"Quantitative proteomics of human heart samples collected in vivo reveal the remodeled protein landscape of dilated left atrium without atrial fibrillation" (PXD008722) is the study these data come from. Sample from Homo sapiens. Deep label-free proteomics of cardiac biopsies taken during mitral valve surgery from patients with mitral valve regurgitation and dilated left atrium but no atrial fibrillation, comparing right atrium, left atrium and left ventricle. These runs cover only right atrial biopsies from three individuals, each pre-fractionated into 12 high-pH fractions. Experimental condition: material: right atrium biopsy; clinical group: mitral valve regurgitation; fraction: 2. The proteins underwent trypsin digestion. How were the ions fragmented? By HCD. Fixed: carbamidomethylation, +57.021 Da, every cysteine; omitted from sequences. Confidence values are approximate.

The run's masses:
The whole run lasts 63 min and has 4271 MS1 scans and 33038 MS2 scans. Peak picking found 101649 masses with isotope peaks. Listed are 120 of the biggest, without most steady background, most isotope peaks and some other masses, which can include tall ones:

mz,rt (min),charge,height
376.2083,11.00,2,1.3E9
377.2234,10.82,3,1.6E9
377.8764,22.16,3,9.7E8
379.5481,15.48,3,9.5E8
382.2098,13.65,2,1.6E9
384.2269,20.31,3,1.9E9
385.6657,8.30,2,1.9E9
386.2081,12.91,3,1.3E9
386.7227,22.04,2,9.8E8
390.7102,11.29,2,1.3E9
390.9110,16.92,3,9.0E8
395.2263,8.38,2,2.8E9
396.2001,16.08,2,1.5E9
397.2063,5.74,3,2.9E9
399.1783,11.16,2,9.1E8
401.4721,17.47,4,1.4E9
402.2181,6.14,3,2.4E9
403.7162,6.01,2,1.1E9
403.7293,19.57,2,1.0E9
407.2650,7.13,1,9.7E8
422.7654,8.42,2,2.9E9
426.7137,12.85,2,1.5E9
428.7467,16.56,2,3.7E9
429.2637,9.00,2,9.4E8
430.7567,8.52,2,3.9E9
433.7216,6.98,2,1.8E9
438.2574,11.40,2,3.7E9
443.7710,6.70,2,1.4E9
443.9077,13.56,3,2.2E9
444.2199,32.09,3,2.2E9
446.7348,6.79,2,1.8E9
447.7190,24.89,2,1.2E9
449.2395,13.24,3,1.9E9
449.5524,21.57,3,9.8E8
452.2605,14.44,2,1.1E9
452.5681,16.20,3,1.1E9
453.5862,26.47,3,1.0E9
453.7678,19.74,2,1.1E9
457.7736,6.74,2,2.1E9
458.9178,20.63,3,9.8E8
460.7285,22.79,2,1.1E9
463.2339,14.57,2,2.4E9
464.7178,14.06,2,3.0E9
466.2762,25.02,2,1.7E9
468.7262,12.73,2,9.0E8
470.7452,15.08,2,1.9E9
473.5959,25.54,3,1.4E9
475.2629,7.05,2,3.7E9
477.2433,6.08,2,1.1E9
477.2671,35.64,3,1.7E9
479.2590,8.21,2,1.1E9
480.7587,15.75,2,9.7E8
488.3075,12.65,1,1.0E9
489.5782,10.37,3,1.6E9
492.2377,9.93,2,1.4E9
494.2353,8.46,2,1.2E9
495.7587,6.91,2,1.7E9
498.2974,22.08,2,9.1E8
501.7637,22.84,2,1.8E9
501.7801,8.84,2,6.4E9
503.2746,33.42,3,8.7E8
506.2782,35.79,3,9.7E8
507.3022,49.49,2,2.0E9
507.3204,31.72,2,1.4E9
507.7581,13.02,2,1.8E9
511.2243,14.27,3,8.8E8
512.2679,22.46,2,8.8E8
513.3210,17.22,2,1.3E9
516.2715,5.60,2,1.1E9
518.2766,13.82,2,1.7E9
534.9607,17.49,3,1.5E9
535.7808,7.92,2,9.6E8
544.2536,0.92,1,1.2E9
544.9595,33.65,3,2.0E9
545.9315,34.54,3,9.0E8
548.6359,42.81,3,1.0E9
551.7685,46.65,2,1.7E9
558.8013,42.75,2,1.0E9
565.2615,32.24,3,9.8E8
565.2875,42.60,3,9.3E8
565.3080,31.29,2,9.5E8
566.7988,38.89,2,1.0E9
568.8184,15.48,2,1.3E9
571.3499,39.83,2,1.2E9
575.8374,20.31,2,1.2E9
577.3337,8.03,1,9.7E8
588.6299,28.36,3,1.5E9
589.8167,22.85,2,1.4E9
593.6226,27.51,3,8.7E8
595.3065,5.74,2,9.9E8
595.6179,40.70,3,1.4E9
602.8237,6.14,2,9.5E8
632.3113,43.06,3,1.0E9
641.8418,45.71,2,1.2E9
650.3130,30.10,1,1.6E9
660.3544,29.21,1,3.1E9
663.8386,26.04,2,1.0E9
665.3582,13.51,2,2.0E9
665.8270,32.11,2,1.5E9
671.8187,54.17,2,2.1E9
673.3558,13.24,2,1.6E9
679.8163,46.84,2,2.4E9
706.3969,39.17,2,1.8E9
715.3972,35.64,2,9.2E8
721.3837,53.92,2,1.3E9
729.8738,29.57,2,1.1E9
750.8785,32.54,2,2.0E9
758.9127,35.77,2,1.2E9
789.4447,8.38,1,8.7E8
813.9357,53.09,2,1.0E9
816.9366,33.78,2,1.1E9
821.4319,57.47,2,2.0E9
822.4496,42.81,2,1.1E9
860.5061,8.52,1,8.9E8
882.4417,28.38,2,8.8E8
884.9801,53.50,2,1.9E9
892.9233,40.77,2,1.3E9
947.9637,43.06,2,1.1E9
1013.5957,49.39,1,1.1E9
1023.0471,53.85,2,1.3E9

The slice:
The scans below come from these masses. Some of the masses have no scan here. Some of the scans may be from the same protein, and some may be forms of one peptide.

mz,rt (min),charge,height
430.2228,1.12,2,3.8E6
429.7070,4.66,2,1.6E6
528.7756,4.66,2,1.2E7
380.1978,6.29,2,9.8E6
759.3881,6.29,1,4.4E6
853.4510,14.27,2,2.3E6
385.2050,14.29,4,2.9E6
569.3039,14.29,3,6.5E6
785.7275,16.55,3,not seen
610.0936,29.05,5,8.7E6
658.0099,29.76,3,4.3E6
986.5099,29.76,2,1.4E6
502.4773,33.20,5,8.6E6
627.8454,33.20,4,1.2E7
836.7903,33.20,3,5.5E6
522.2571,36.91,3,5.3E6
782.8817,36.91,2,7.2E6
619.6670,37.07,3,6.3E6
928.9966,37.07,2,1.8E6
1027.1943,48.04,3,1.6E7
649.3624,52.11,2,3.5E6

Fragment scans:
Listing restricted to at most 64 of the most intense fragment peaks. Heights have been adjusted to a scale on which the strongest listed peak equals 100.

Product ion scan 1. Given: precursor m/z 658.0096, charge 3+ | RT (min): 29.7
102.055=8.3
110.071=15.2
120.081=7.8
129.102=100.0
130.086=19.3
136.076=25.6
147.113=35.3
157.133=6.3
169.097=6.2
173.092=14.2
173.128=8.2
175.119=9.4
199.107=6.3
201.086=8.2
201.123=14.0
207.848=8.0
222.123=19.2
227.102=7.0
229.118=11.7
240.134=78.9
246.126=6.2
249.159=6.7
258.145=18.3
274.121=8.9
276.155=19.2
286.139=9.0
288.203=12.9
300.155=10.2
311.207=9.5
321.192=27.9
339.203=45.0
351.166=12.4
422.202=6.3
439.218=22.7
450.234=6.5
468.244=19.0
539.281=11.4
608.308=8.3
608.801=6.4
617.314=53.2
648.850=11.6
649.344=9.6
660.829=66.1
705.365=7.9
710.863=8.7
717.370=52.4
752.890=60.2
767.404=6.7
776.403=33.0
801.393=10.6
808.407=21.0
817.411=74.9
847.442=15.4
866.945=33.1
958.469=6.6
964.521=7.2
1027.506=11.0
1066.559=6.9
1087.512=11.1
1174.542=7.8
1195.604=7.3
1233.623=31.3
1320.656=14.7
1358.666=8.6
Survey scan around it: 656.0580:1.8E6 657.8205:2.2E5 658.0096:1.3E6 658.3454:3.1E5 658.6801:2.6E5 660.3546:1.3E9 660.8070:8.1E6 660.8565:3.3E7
Sequence: (pyro)-QKVEALSPGDRQQIYEK
ID confidence: very strong, 99%
Peak labels:
  147.113 y1
  276.155 y2
  439.218 y3
  964.521 y7
  1233.623 y10
  617.314 y10²⁺
  1320.656 y11
  660.829 y11²⁺
  717.370 y12²⁺
  752.890 y13²⁺
  817.411 y14²⁺
  866.945 y15²⁺
  240.134 b2
  339.203 b3
  468.244 b4
  539.281 b5
  710.863 b13²⁺
  767.404 b14²⁺
  129.102 y1-H2O
  130.086 y1-NH3
  258.145 y2-H2O
  608.308 y10-H2O²⁺
  608.801 y10-NH3²⁺
  222.123 b2-H2O
  321.192 b3-H2O
  450.234 b4-H2O
  311.207 a3
  173.092 internal-EA-CO
  173.128 internal-LS-CO
  201.086 internal-EA
  201.123 internal-LS
  229.118 internal-VE
  300.155 internal-VEA
  102.055 imm(E)
  136.076 imm(Y)

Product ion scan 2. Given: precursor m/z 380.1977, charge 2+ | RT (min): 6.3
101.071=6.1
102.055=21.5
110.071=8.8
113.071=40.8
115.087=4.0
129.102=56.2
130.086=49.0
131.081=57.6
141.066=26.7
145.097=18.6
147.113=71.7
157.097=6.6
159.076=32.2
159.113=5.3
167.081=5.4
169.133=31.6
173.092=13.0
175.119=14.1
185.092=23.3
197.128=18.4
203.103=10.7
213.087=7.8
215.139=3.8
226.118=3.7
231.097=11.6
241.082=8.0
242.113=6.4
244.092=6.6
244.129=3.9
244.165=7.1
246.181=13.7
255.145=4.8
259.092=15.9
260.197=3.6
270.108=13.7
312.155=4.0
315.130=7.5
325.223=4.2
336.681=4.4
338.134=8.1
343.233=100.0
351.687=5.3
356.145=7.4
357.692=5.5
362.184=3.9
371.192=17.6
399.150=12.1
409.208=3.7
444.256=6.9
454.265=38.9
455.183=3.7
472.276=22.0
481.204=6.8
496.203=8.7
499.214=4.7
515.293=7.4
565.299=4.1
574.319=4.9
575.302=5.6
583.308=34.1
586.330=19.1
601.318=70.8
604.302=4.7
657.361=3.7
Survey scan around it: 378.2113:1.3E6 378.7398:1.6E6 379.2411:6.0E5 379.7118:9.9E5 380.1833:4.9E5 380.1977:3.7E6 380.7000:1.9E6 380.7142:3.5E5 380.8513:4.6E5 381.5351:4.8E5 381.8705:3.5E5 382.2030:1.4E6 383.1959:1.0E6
Sequence: GTEEPVK
ID confidence: very strong, 99%
Peak labels:
  147.113 y1
  246.181 y2
  343.233 y3
  472.276 y4
  601.318 y5
  351.687 y6²⁺
  159.076 b2
  129.102 y1-H2O
  130.086 y1-NH3
  325.223 y3-H2O
  454.265 y4-H2O
  583.308 y5-H2O
  141.066 b2-H2O
  270.108 b3-H2O
  399.150 b4-H2O
  496.203 b5-H2O
  131.081 a2
  371.192 p-H2O²⁺
  169.133 internal-PV-CO
  197.128 internal-PV
  203.103 internal-TE-CO
  213.087 internal-TE-H2O
  231.097 internal-TE
  241.082 internal-EE-H2O
  259.092 internal-EE
  338.134 internal-EEP-H2O
  356.145 internal-EEP
  102.055 imm(E)

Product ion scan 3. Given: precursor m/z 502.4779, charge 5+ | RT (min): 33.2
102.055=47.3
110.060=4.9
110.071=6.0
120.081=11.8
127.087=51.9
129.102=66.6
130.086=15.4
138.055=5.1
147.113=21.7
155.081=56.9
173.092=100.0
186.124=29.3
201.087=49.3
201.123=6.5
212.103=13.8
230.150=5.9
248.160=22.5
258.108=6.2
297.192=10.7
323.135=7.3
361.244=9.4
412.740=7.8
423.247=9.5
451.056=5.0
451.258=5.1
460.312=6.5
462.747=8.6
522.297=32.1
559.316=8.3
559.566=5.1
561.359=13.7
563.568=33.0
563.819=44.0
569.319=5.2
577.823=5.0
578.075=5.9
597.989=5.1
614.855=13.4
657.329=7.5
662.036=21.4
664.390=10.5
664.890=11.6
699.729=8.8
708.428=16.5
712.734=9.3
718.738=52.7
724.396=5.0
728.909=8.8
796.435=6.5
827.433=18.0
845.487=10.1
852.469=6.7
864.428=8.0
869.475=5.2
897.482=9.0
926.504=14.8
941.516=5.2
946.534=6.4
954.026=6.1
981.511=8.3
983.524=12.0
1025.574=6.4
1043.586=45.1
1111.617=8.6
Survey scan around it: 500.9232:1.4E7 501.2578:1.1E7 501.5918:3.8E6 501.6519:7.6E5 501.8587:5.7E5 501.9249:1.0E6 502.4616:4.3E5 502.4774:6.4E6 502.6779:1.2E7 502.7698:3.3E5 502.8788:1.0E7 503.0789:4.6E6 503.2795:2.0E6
Sequence: AEGPGLNRTGVEVGKPTHFTVLTK
ID confidence: very strong, 99%
Peak labels:
  147.113 y1
  248.160 y2
  361.244 y3
  460.312 y4
  561.359 y5
  708.428 y6
  845.487 y7
  423.247 y7²⁺
  946.534 y8
  1043.586 y9
  522.297 y9²⁺
  614.855 y11²⁺
  664.390 y12²⁺
  728.909 y13²⁺
  662.036 y18³⁺
  699.729 y19³⁺
  718.738 y20³⁺
  451.056 y21⁵⁺
  201.087 b2
  258.108 b3
  129.102 y1-H2O
  130.086 y1-NH3
  230.150 y2-H2O
  1025.574 y9-H2O
  173.092 a2
  127.087 internal-GP-CO
  155.081 internal-GP
  186.124 internal-GK
  201.123 internal-TV
  212.103 internal-GPG
  102.055 imm(E)
  110.071 imm(H)
  120.081 imm(F)
  451.258 y21⁵⁺ isotope
  664.890 y12²⁺ isotope

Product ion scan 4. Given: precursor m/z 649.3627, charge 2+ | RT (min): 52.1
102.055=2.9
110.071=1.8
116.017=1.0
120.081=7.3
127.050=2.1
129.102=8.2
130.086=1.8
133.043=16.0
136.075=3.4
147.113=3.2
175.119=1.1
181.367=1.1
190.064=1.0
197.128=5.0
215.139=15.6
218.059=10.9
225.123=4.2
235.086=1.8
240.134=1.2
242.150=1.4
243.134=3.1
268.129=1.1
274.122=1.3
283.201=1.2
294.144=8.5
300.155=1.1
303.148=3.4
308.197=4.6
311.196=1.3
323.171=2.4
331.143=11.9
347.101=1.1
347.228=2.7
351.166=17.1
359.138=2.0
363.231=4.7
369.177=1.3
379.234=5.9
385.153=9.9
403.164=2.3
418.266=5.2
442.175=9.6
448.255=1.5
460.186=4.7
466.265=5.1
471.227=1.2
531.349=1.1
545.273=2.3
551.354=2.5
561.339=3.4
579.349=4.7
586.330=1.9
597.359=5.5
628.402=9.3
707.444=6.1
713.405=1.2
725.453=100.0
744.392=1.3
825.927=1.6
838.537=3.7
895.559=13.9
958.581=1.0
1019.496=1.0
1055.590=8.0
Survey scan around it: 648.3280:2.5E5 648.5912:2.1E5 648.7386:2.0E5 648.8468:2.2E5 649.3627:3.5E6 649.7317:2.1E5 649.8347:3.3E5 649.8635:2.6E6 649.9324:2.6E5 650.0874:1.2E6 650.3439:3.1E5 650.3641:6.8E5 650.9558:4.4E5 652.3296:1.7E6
Sequence: ELCGLPPIASLK
ID confidence: very strong, 99%
Peak labels:
  147.113 y1
  347.228 y3
  418.266 y4
  531.349 y5
  628.402 y6
  725.453 y7
  363.231 y7²⁺
  838.537 y8
  895.559 y9
  1055.590 y10
  243.134 b2
  403.164 b3
  460.186 b4
  129.102 y1-H2O
  130.086 y1-NH3
  707.444 y7-H2O
  225.123 b2-H2O
  385.153 b3-H2O
  442.175 b4-H2O
  102.055 a1
  215.139 a2
  190.064 internal-CG-CO
  218.059 internal-CG
  274.122 internal-LC
  308.197 internal-LPP
  331.143 internal-LCG
  379.234 internal-PPIA
  466.265 internal-PPIAS
  579.349 internal-PPIASL
  133.043 imm(C(cam))

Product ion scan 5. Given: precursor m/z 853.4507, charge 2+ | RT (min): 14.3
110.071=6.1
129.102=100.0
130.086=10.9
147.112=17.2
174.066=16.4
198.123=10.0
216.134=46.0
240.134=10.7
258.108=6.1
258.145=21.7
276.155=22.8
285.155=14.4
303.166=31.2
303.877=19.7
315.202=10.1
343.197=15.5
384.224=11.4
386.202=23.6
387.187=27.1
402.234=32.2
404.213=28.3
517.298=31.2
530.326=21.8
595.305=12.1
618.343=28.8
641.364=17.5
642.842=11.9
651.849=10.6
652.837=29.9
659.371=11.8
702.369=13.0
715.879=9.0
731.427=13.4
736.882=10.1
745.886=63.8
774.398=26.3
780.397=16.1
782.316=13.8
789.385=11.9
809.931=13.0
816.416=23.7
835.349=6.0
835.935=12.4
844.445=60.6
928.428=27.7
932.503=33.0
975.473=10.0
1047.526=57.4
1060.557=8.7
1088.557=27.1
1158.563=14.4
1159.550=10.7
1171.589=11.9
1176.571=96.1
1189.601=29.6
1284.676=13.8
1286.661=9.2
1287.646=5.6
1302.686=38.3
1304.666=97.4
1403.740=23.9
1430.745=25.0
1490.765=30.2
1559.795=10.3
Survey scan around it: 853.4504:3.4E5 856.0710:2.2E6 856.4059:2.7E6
Sequence: SKSVKEDSNLTLQEK
ID confidence: very strong, 99%
Peak labels:
  147.112 y1
  276.155 y2
  404.213 y3
  517.298 y4
  618.343 y5
  731.427 y6
  932.503 y8
  1047.526 y9
  1176.571 y10
  1304.666 y11
  652.837 y11²⁺
  1403.740 y12
  702.369 y12²⁺
  1490.765 y13
  745.886 y13²⁺
  809.931 y14²⁺
  216.134 b2
  303.166 b3
  402.234 b4
  530.326 b5
  659.371 b6
  774.398 b7
  975.473 b9
  1088.557 b10
  1189.601 b11
  595.305 b11²⁺
  1302.686 b12
  651.849 b12²⁺
  1430.745 b13
  715.879 b13²⁺
  1559.795 b14
  780.397 b14²⁺
  129.102 y1-H2O
  130.086 y1-NH3
  258.145 y2-H2O
  386.202 y3-H2O
  387.187 y3-NH3
  1158.563 y10-H2O
  1159.550 y10-NH3
  1286.661 y11-H2O
  1287.646 y11-NH3
  736.882 y13-H2O²⁺
  198.123 b2-H2O
  285.155 b3-H2O
  384.224 b4-H2O
  641.364 b6-H2O
  1171.589 b11-H2O
  1284.676 b12-H2O
  642.842 b12-H2O²⁺
  1060.557 a10
  844.445 p-H2O²⁺
  258.108 internal-QE
  315.202 internal-KSV
  343.197 internal-TLQ

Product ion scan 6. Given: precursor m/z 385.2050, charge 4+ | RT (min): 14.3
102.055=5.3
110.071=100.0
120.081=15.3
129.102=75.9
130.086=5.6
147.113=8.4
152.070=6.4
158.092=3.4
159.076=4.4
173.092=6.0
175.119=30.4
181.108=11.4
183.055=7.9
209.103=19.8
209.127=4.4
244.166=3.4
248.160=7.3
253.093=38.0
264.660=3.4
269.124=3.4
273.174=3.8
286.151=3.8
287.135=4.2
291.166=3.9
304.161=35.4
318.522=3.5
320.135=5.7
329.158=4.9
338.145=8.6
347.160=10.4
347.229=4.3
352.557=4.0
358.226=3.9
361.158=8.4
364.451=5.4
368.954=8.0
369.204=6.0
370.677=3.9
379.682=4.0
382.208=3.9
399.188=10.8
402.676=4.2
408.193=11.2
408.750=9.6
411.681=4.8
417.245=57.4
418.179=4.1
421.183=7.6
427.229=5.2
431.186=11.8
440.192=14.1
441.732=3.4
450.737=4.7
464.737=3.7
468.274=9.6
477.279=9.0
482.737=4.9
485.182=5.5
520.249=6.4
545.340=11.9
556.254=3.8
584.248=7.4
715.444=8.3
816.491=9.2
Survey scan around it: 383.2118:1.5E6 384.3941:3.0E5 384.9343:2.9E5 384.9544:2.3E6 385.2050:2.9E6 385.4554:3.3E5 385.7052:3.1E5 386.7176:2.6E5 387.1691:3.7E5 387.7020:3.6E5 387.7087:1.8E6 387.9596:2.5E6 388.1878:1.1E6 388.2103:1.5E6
Sequence: HAEM(ox)VHTGLKLER with an M+1 precursor
ID confidence: strong, 90%
Peak labels:
  175.119 y1
  304.161 y2
  417.245 y3
  209.127 y3²⁺
  545.340 y4
  273.174 y4²⁺
  715.444 y6
  358.226 y6²⁺
  816.491 y7
  408.750 y7²⁺
  477.279 y8²⁺
  318.522 y8³⁺
  209.103 b2
  338.145 b3
  485.182 b4
  584.248 b5
  361.158 b6²⁺
  411.681 b7²⁺
  440.192 b8²⁺
  158.092 y1-NH3
  286.151 y2-H2O
  287.135 y2-NH3
  264.660 y4-NH3²⁺
  468.274 y8-H2O²⁺
  320.135 b3-H2O
  421.183 b4-CH4SO
  520.249 b5-CH4SO
  402.676 b7-H2O²⁺
  431.186 b8-H2O²⁺
  181.108 a2
  556.254 a5
  368.954 p-CH4SO⁴⁺
  159.076 internal-TG
  102.055 imm(E)
  110.071 imm(H)
  369.204 p-CH4SO⁴⁺ isotope

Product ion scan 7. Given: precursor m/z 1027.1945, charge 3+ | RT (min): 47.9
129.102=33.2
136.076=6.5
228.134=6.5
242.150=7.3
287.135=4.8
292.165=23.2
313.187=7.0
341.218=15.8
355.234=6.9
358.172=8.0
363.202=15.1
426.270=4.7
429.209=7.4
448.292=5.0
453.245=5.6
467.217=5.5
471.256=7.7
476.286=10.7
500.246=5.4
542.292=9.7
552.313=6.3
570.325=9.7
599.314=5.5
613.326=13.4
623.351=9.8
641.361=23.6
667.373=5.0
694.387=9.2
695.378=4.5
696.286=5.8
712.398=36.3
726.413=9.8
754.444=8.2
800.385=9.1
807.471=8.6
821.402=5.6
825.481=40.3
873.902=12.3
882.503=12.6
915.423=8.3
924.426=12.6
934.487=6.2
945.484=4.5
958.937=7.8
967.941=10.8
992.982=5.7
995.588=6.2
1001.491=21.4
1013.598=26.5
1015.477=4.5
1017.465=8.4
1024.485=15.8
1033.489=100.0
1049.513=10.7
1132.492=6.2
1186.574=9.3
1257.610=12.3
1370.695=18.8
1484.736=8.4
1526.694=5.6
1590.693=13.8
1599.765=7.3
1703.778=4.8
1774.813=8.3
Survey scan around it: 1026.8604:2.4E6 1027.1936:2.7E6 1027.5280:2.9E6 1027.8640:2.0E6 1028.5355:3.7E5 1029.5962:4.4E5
Sequence: TNAALGFAQM(ox)LPRDQHLFTKEQLFER with an M+2 precursor
ID confidence: weak, 55%
Peak labels:
  821.402 y6
  599.314 y9²⁺
  287.135 b3
  358.172 b4
  471.256 b5
  1257.610 b22²⁺
  453.245 b5-H2O
  1370.695 b13-NH3
  1484.736 b14-H2O

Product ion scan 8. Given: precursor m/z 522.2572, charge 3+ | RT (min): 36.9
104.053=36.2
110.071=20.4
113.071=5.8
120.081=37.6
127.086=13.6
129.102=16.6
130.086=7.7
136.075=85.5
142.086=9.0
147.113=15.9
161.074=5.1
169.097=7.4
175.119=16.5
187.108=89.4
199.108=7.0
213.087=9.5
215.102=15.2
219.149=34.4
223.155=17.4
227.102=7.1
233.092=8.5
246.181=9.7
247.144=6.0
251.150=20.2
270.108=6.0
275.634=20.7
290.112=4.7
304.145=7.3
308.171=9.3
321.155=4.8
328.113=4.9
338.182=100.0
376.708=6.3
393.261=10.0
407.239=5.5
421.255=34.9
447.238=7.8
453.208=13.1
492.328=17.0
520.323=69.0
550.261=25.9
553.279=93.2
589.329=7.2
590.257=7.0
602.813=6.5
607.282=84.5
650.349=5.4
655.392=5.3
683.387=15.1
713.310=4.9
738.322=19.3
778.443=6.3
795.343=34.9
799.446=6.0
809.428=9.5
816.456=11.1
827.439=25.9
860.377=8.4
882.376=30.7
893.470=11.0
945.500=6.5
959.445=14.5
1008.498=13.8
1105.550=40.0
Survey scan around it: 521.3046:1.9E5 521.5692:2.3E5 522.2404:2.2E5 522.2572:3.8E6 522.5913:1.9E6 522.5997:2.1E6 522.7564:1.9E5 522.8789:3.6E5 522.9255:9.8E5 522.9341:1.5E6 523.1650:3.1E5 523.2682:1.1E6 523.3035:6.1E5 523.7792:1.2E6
Sequence: HIGLVYSGMGPDYR
ID confidence: very strong, 99%
Peak labels:
  175.119 y1
  338.182 y2
  453.208 y3
  550.261 y4
  275.634 y4²⁺
  607.282 y5
  304.145 y5²⁺
  738.322 y6
  795.343 y7
  882.376 y8
  251.150 b2
  308.171 b3
  421.255 b4
  520.323 b5
  683.387 b6
  827.439 b8
  321.155 y2-NH3
  590.257 y5-NH3
  376.708 b7-H2O²⁺
  809.428 b8-H2O
  223.155 a2
  393.261 a4
  492.328 a5
  655.392 a6
  799.446 a8
  213.087 internal-PD
  270.108 internal-GPD
  104.053 imm(M)
  110.071 imm(H)
  136.075 imm(Y)
Likely also present: DVFVPDDKQEFVK (3+), giving y1 147.113, b2 215.102, y2 246.181, y5 650.349, y6 778.443, y7 893.470, y8 1008.498, y9 1105.550

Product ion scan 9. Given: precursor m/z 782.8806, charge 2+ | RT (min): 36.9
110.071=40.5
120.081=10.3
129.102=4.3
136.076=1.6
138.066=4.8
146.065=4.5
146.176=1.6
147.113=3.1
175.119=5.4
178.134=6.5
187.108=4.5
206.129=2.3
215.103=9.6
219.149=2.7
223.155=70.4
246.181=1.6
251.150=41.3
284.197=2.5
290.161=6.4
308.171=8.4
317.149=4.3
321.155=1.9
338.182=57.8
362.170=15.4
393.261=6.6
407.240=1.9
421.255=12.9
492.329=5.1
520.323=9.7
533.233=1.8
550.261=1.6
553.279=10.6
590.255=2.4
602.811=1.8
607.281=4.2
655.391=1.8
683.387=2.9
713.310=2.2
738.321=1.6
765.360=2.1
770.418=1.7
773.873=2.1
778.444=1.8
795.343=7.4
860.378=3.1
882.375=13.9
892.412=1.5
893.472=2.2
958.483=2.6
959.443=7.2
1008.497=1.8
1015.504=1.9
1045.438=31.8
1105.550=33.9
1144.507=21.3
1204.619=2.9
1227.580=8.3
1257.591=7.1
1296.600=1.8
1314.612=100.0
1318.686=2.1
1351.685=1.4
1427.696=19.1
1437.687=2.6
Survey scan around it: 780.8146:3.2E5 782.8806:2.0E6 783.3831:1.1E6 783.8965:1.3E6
Same neutral mass as scan 8, at another charge and at about the same time. Shared peaks include that scan's b6, y1, y2, y4, y5, y6, y7 and y8.
Sequence: HIGLVYSGMGPDYR
ID confidence: very strong, 99%
Peak labels:
  175.119 y1
  338.182 y2
  550.261 y4
  607.281 y5
  738.321 y6
  795.343 y7
  882.375 y8
  1045.438 y9
  1144.507 y10
  1257.591 y11
  1314.612 y12
  1427.696 y13
  251.150 b2
  308.171 b3
  421.255 b4
  520.323 b5
  683.387 b6
  770.418 b7
  958.483 b9
  1015.504 b10
  1227.580 b12
  321.155 y2-NH3
  533.233 y4-NH3
  590.255 y5-NH3
  1296.600 y12-H2O
  290.161 b3-H2O
  223.155 a2
  393.261 a4
  492.329 a5
  655.391 a6
  773.873 p-H2O²⁺
  284.197 internal-IGL
  110.071 imm(H)
  136.076 imm(Y)

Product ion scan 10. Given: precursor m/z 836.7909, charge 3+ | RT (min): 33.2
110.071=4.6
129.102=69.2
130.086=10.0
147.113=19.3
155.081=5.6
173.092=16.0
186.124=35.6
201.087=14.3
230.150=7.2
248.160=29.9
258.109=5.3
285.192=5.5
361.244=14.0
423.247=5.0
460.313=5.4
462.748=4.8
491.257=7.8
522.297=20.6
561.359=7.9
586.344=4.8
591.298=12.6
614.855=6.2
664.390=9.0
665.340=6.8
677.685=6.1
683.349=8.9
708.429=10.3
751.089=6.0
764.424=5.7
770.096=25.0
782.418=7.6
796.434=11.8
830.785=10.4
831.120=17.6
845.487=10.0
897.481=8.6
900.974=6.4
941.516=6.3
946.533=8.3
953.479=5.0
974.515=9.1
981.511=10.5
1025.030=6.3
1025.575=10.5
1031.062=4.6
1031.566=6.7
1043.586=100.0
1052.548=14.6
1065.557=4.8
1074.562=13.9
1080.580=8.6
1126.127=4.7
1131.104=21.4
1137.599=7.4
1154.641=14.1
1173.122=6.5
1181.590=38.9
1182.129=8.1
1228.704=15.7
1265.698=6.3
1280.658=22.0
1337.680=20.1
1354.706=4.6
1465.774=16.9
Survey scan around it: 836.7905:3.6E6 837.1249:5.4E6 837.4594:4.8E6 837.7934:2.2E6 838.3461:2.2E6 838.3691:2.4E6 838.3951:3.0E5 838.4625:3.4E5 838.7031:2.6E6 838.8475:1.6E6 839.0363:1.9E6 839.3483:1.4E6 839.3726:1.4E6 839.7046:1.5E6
The same neutral mass as scan 3, in a different charge state and at about the same time. The peaks in common include that scan's y6, y7, y7²⁺, y8, y9, y9²⁺, y11²⁺ and y12²⁺.
Sequence: AEGPGLNRTGVEVGKPTHFTVLTK
ID confidence: very strong, 99%
Peak labels:
  147.113 y1
  248.160 y2
  361.244 y3
  460.313 y4
  561.359 y5
  708.429 y6
  845.487 y7
  423.247 y7²⁺
  946.533 y8
  1043.586 y9
  522.297 y9²⁺
  586.344 y10²⁺
  1228.704 y11
  614.855 y11²⁺
  664.390 y12²⁺
  1126.127 y21²⁺
  751.089 y21³⁺
  1154.641 y22²⁺
  770.096 y22³⁺
  201.087 b2
  258.109 b3
  953.479 b10
  1052.548 b11
  1181.590 b12
  591.298 b12²⁺
  1280.658 b13
  1337.680 b14
  1465.774 b15
  900.974 b18²⁺
  1025.030 b20²⁺
  1074.562 b21²⁺
  1131.104 b22²⁺
  129.102 y1-H2O
  130.086 y1-NH3
  230.150 y2-H2O
  1025.575 y9-H2O
  1065.557 b21-H2O²⁺
  1173.122 b23-NH3²⁺
  173.092 a2
  830.785 p-H2O³⁺
  831.120 p-NH3³⁺
  155.081 internal-GP
  186.124 internal-GK
  285.192 internal-VGK
  683.349 internal-PTHFTV
  110.071 imm(H)

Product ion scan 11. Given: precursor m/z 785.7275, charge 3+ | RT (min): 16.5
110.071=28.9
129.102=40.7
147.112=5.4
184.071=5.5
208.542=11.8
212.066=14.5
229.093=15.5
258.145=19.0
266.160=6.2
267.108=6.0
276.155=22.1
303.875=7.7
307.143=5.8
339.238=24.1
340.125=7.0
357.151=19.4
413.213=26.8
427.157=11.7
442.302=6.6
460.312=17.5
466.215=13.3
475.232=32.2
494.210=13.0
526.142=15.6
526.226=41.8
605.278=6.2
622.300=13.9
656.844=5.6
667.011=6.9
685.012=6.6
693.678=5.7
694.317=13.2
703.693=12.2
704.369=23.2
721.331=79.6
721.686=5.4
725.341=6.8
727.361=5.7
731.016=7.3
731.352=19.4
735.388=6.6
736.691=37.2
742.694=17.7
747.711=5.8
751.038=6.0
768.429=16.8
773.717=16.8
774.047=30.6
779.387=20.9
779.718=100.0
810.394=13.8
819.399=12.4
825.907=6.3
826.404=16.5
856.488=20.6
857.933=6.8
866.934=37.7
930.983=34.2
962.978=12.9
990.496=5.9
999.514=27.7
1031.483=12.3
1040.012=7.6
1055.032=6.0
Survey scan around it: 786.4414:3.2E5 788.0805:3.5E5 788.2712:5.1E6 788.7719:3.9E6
Sequence: NNQHKLTLSMRPDDKYHEK with an M+1 precursor
ID confidence: very strong, 99%
Peak labels:
  147.112 y1
  276.155 y2
  413.213 y3
  704.369 y5
  819.399 y6
  1031.483 y8
  810.394 y13²⁺
  866.934 y14²⁺
  930.983 y15²⁺
  999.514 y16²⁺
  229.093 b2
  357.151 b3
  494.210 b4
  622.300 b5
  735.388 b6
  825.907 b14²⁺
  1040.012 b17²⁺
  129.102 y1-H2O
  258.145 y2-H2O
  694.317 y11-H2O²⁺
  857.933 y14-H2O²⁺
  1055.032 y17-NH3²⁺
  212.066 b2-NH3
  340.125 b3-NH3
  605.278 b5-NH3
  466.215 a4
  779.387 p-H2O³⁺
  779.718 p-NH3³⁺
  266.160 internal-HK
  267.108 internal-HE
  110.071 imm(H)
  826.404 b14²⁺ isotope

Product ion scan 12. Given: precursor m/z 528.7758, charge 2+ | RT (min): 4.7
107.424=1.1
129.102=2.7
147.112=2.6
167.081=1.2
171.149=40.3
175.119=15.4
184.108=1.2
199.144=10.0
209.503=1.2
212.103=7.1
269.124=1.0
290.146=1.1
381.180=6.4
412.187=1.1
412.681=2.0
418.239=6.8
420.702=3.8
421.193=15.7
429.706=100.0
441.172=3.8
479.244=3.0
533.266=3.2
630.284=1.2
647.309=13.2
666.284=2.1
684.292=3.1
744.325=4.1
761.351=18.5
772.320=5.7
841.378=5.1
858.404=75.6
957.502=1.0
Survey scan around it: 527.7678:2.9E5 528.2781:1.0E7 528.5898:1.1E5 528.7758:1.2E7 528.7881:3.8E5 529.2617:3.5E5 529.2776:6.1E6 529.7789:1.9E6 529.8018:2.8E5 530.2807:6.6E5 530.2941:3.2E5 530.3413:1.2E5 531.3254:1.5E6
Sequence: VVPNNDKDR
ID confidence: very strong, 99%
Peak labels:
  175.119 y1
  290.146 y2
  418.239 y3
  533.266 y4
  647.309 y5
  761.351 y6
  381.180 y6²⁺
  858.404 y7
  429.706 y7²⁺
  479.244 y8²⁺
  199.144 b2
  630.284 y5-NH3
  744.325 y6-NH3
  841.378 y7-NH3
  420.702 y7-H2O²⁺
  421.193 y7-NH3²⁺
  171.149 a2
  184.108 internal-PN-CO
  212.103 internal-PN
  441.172 internal-PNND
  684.292 internal-PNNDKD

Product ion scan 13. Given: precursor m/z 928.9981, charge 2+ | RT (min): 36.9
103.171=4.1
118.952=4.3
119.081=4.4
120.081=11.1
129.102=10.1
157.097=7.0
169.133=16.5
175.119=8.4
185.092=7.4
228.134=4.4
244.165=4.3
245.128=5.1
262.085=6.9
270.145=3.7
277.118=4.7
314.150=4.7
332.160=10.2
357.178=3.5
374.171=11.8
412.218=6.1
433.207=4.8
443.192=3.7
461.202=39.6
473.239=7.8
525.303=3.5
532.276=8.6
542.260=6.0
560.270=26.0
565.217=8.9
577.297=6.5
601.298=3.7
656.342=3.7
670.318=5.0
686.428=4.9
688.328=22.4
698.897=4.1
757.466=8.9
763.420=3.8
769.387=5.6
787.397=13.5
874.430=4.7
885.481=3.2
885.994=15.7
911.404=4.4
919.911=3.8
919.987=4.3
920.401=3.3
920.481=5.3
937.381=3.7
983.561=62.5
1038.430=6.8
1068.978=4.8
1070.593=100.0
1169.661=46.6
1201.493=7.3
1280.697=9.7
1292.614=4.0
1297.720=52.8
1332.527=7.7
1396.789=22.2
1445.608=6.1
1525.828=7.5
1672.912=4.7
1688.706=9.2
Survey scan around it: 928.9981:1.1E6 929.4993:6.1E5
Sequence: SPFEVQVSPEAGVQKVR
ID confidence: very strong, 99%
Peak labels:
  175.119 y1
  686.428 y6
  757.466 y7
  983.561 y9
  1070.593 y10
  1169.661 y11
  1297.720 y12
  1396.789 y13
  698.897 y13²⁺
  1525.828 y14
  763.420 y14²⁺
  1672.912 y15
  885.481 y16²⁺
  185.092 b2
  332.160 b3
  461.202 b4
  560.270 b5
  688.328 b6
  787.397 b7
  874.430 b8
  1280.697 y12-NH3
  314.150 b3-H2O
  443.192 b4-H2O
  542.260 b5-H2O
  670.318 b6-H2O
  769.387 b7-H2O
  157.097 a2
  433.207 a4
  532.276 a5
  919.987 p-H2O²⁺
  920.481 p-NH3²⁺
  228.134 internal-VQ
  245.128 internal-PF
  277.118 internal-FE
  357.178 internal-EVQ
  374.171 internal-PFE
  412.218 internal-QVSP
  473.239 internal-PFEV
  601.298 internal-PFEVQ
  120.081 imm(F)

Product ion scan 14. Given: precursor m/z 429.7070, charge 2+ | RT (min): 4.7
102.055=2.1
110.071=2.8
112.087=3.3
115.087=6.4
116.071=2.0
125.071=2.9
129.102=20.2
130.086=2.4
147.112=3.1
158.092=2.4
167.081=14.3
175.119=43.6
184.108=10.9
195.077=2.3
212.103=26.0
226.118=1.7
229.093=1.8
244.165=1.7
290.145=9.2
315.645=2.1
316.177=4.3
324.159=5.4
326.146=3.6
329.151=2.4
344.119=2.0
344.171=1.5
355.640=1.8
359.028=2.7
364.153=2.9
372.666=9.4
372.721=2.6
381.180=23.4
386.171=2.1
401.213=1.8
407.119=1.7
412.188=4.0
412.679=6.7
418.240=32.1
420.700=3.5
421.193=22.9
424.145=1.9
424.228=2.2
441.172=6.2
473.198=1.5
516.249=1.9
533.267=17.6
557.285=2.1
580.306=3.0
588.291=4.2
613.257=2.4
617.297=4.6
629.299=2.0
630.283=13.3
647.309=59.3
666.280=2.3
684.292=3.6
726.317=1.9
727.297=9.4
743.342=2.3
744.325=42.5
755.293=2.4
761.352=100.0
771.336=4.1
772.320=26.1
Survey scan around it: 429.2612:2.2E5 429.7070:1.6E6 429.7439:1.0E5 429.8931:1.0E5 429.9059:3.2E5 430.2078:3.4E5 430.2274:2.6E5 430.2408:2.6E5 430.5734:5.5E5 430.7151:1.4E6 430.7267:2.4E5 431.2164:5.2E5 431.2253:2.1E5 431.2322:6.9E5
Compared with scan 12, the neutral mass is about 198.14 Da lighter. The peaks in common include scan 12's y1, y2, y3, y4, y5, y6 and y6²⁺.
Sequence: PNNDKDR
ID confidence: very strong, 99%
Peak labels:
  175.119 y1
  290.145 y2
  418.240 y3
  533.267 y4
  647.309 y5
  324.159 y5²⁺
  761.352 y6
  381.180 y6²⁺
  212.103 b2
  326.146 b3
  441.172 b4
  684.292 b6
  158.092 y1-NH3
  401.213 y3-NH3
  629.299 y5-H2O
  630.283 y5-NH3
  315.645 y5-NH3²⁺
  743.342 y6-H2O
  744.325 y6-NH3
  372.666 y6-NH3²⁺
  195.077 b2-NH3
  424.145 b4-NH3
  666.280 b6-H2O
  184.108 a2
  420.700 p-H2O²⁺
  421.193 p-NH3²⁺
  229.093 internal-NN
  344.119 internal-NND
  473.198 internal-NDKD
  112.087 imm(R-NH3)

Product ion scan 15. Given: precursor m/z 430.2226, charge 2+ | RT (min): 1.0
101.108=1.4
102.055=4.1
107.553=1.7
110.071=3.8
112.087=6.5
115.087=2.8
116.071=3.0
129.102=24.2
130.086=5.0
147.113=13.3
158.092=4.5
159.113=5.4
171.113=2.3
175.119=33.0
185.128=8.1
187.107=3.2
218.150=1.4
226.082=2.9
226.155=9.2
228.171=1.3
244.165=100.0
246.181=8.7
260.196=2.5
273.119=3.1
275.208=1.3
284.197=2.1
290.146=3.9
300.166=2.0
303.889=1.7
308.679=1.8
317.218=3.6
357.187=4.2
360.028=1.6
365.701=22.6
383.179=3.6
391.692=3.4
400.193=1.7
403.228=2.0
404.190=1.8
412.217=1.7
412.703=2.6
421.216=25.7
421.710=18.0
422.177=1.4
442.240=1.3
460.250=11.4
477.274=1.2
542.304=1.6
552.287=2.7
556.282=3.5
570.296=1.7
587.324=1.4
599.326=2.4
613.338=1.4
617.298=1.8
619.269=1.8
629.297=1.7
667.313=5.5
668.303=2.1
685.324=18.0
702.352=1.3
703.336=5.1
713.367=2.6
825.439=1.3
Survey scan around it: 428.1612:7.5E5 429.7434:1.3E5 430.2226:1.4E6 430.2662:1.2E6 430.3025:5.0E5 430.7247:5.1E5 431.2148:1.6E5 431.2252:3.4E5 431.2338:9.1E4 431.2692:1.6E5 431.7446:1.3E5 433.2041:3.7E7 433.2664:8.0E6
Sequence: ENRGLDR
ID confidence: very strong, 99%
Peak labels:
  175.119 y1
  290.146 y2
  403.228 y3
  460.250 y4
  308.679 y5²⁺
  365.701 y6²⁺
  400.193 b3
  570.296 b5
  685.324 b6
  158.092 y1-NH3
  273.119 y2-NH3
  442.240 y4-H2O
  599.326 y5-NH3
  300.166 y5-NH3²⁺
  713.367 y6-NH3
  357.187 y6-NH3²⁺
  226.082 b2-H2O
  552.287 b5-H2O
  667.313 b6-H2O
  668.303 b6-NH3
  102.055 a1
  542.304 a5
  421.216 p-H2O²⁺
  421.710 p-NH3²⁺
  171.113 internal-GL
  112.087 imm(R-NH3)

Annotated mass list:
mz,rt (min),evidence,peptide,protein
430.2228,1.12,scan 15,ENRGLDR,HK1
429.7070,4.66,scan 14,PNNDKDR,FLNC
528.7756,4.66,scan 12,VVPNNDKDR,FLNC
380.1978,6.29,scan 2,GTEEPVK,FLNC
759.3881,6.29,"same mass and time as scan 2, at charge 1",GTEEPVK,FLNC
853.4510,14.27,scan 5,SKSVKEDSNLTLQEK,IQGAP1
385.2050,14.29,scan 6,HAEM(ox)VHTGLKLER with an M+1 precursor,CAP1
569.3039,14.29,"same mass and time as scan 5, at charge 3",SKSVKEDSNLTLQEK,IQGAP1
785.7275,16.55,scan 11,NNQHKLTLSMRPDDKYHEK with an M+1 precursor,PITRM1
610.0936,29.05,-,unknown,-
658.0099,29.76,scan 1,(pyro)-QKVEALSPGDRQQIYEK,PITRM1
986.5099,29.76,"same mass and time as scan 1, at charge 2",(pyro)-QKVEALSPGDRQQIYEK,PITRM1
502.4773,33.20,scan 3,AEGPGLNRTGVEVGKPTHFTVLTK,FLNC
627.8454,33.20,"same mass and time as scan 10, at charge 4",AEGPGLNRTGVEVGKPTHFTVLTK,FLNC
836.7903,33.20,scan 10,AEGPGLNRTGVEVGKPTHFTVLTK,FLNC
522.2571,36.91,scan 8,HIGLVYSGMGPDYR,PSMA2
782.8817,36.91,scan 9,HIGLVYSGMGPDYR,PSMA2
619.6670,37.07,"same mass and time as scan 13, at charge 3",SPFEVQVSPEAGVQKVR,FLNC
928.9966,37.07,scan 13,SPFEVQVSPEAGVQKVR,FLNC
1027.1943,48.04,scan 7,TNAALGFAQM(ox)LPRDQHLFTKEQLFER with an M+2 precursor (uncertain),"SPG7, if the peptide is right"
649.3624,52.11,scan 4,ELCGLPPIASLK,PLCL1

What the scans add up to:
- Scans 1 and 11: 2 peptides of Presequence protease, mitochondrial (PITRM1, Q5JRX3). These scans cover residues 495-513 and 524-540 of its 1037 residues.
- Scans 2, 3, 10, 12, 13 and 14: 5 peptides of Filamin-C (FLNC, Q14315). These scans cover residues 326-334, 518-524, 559-575 and 872-895 of its 2725 residues.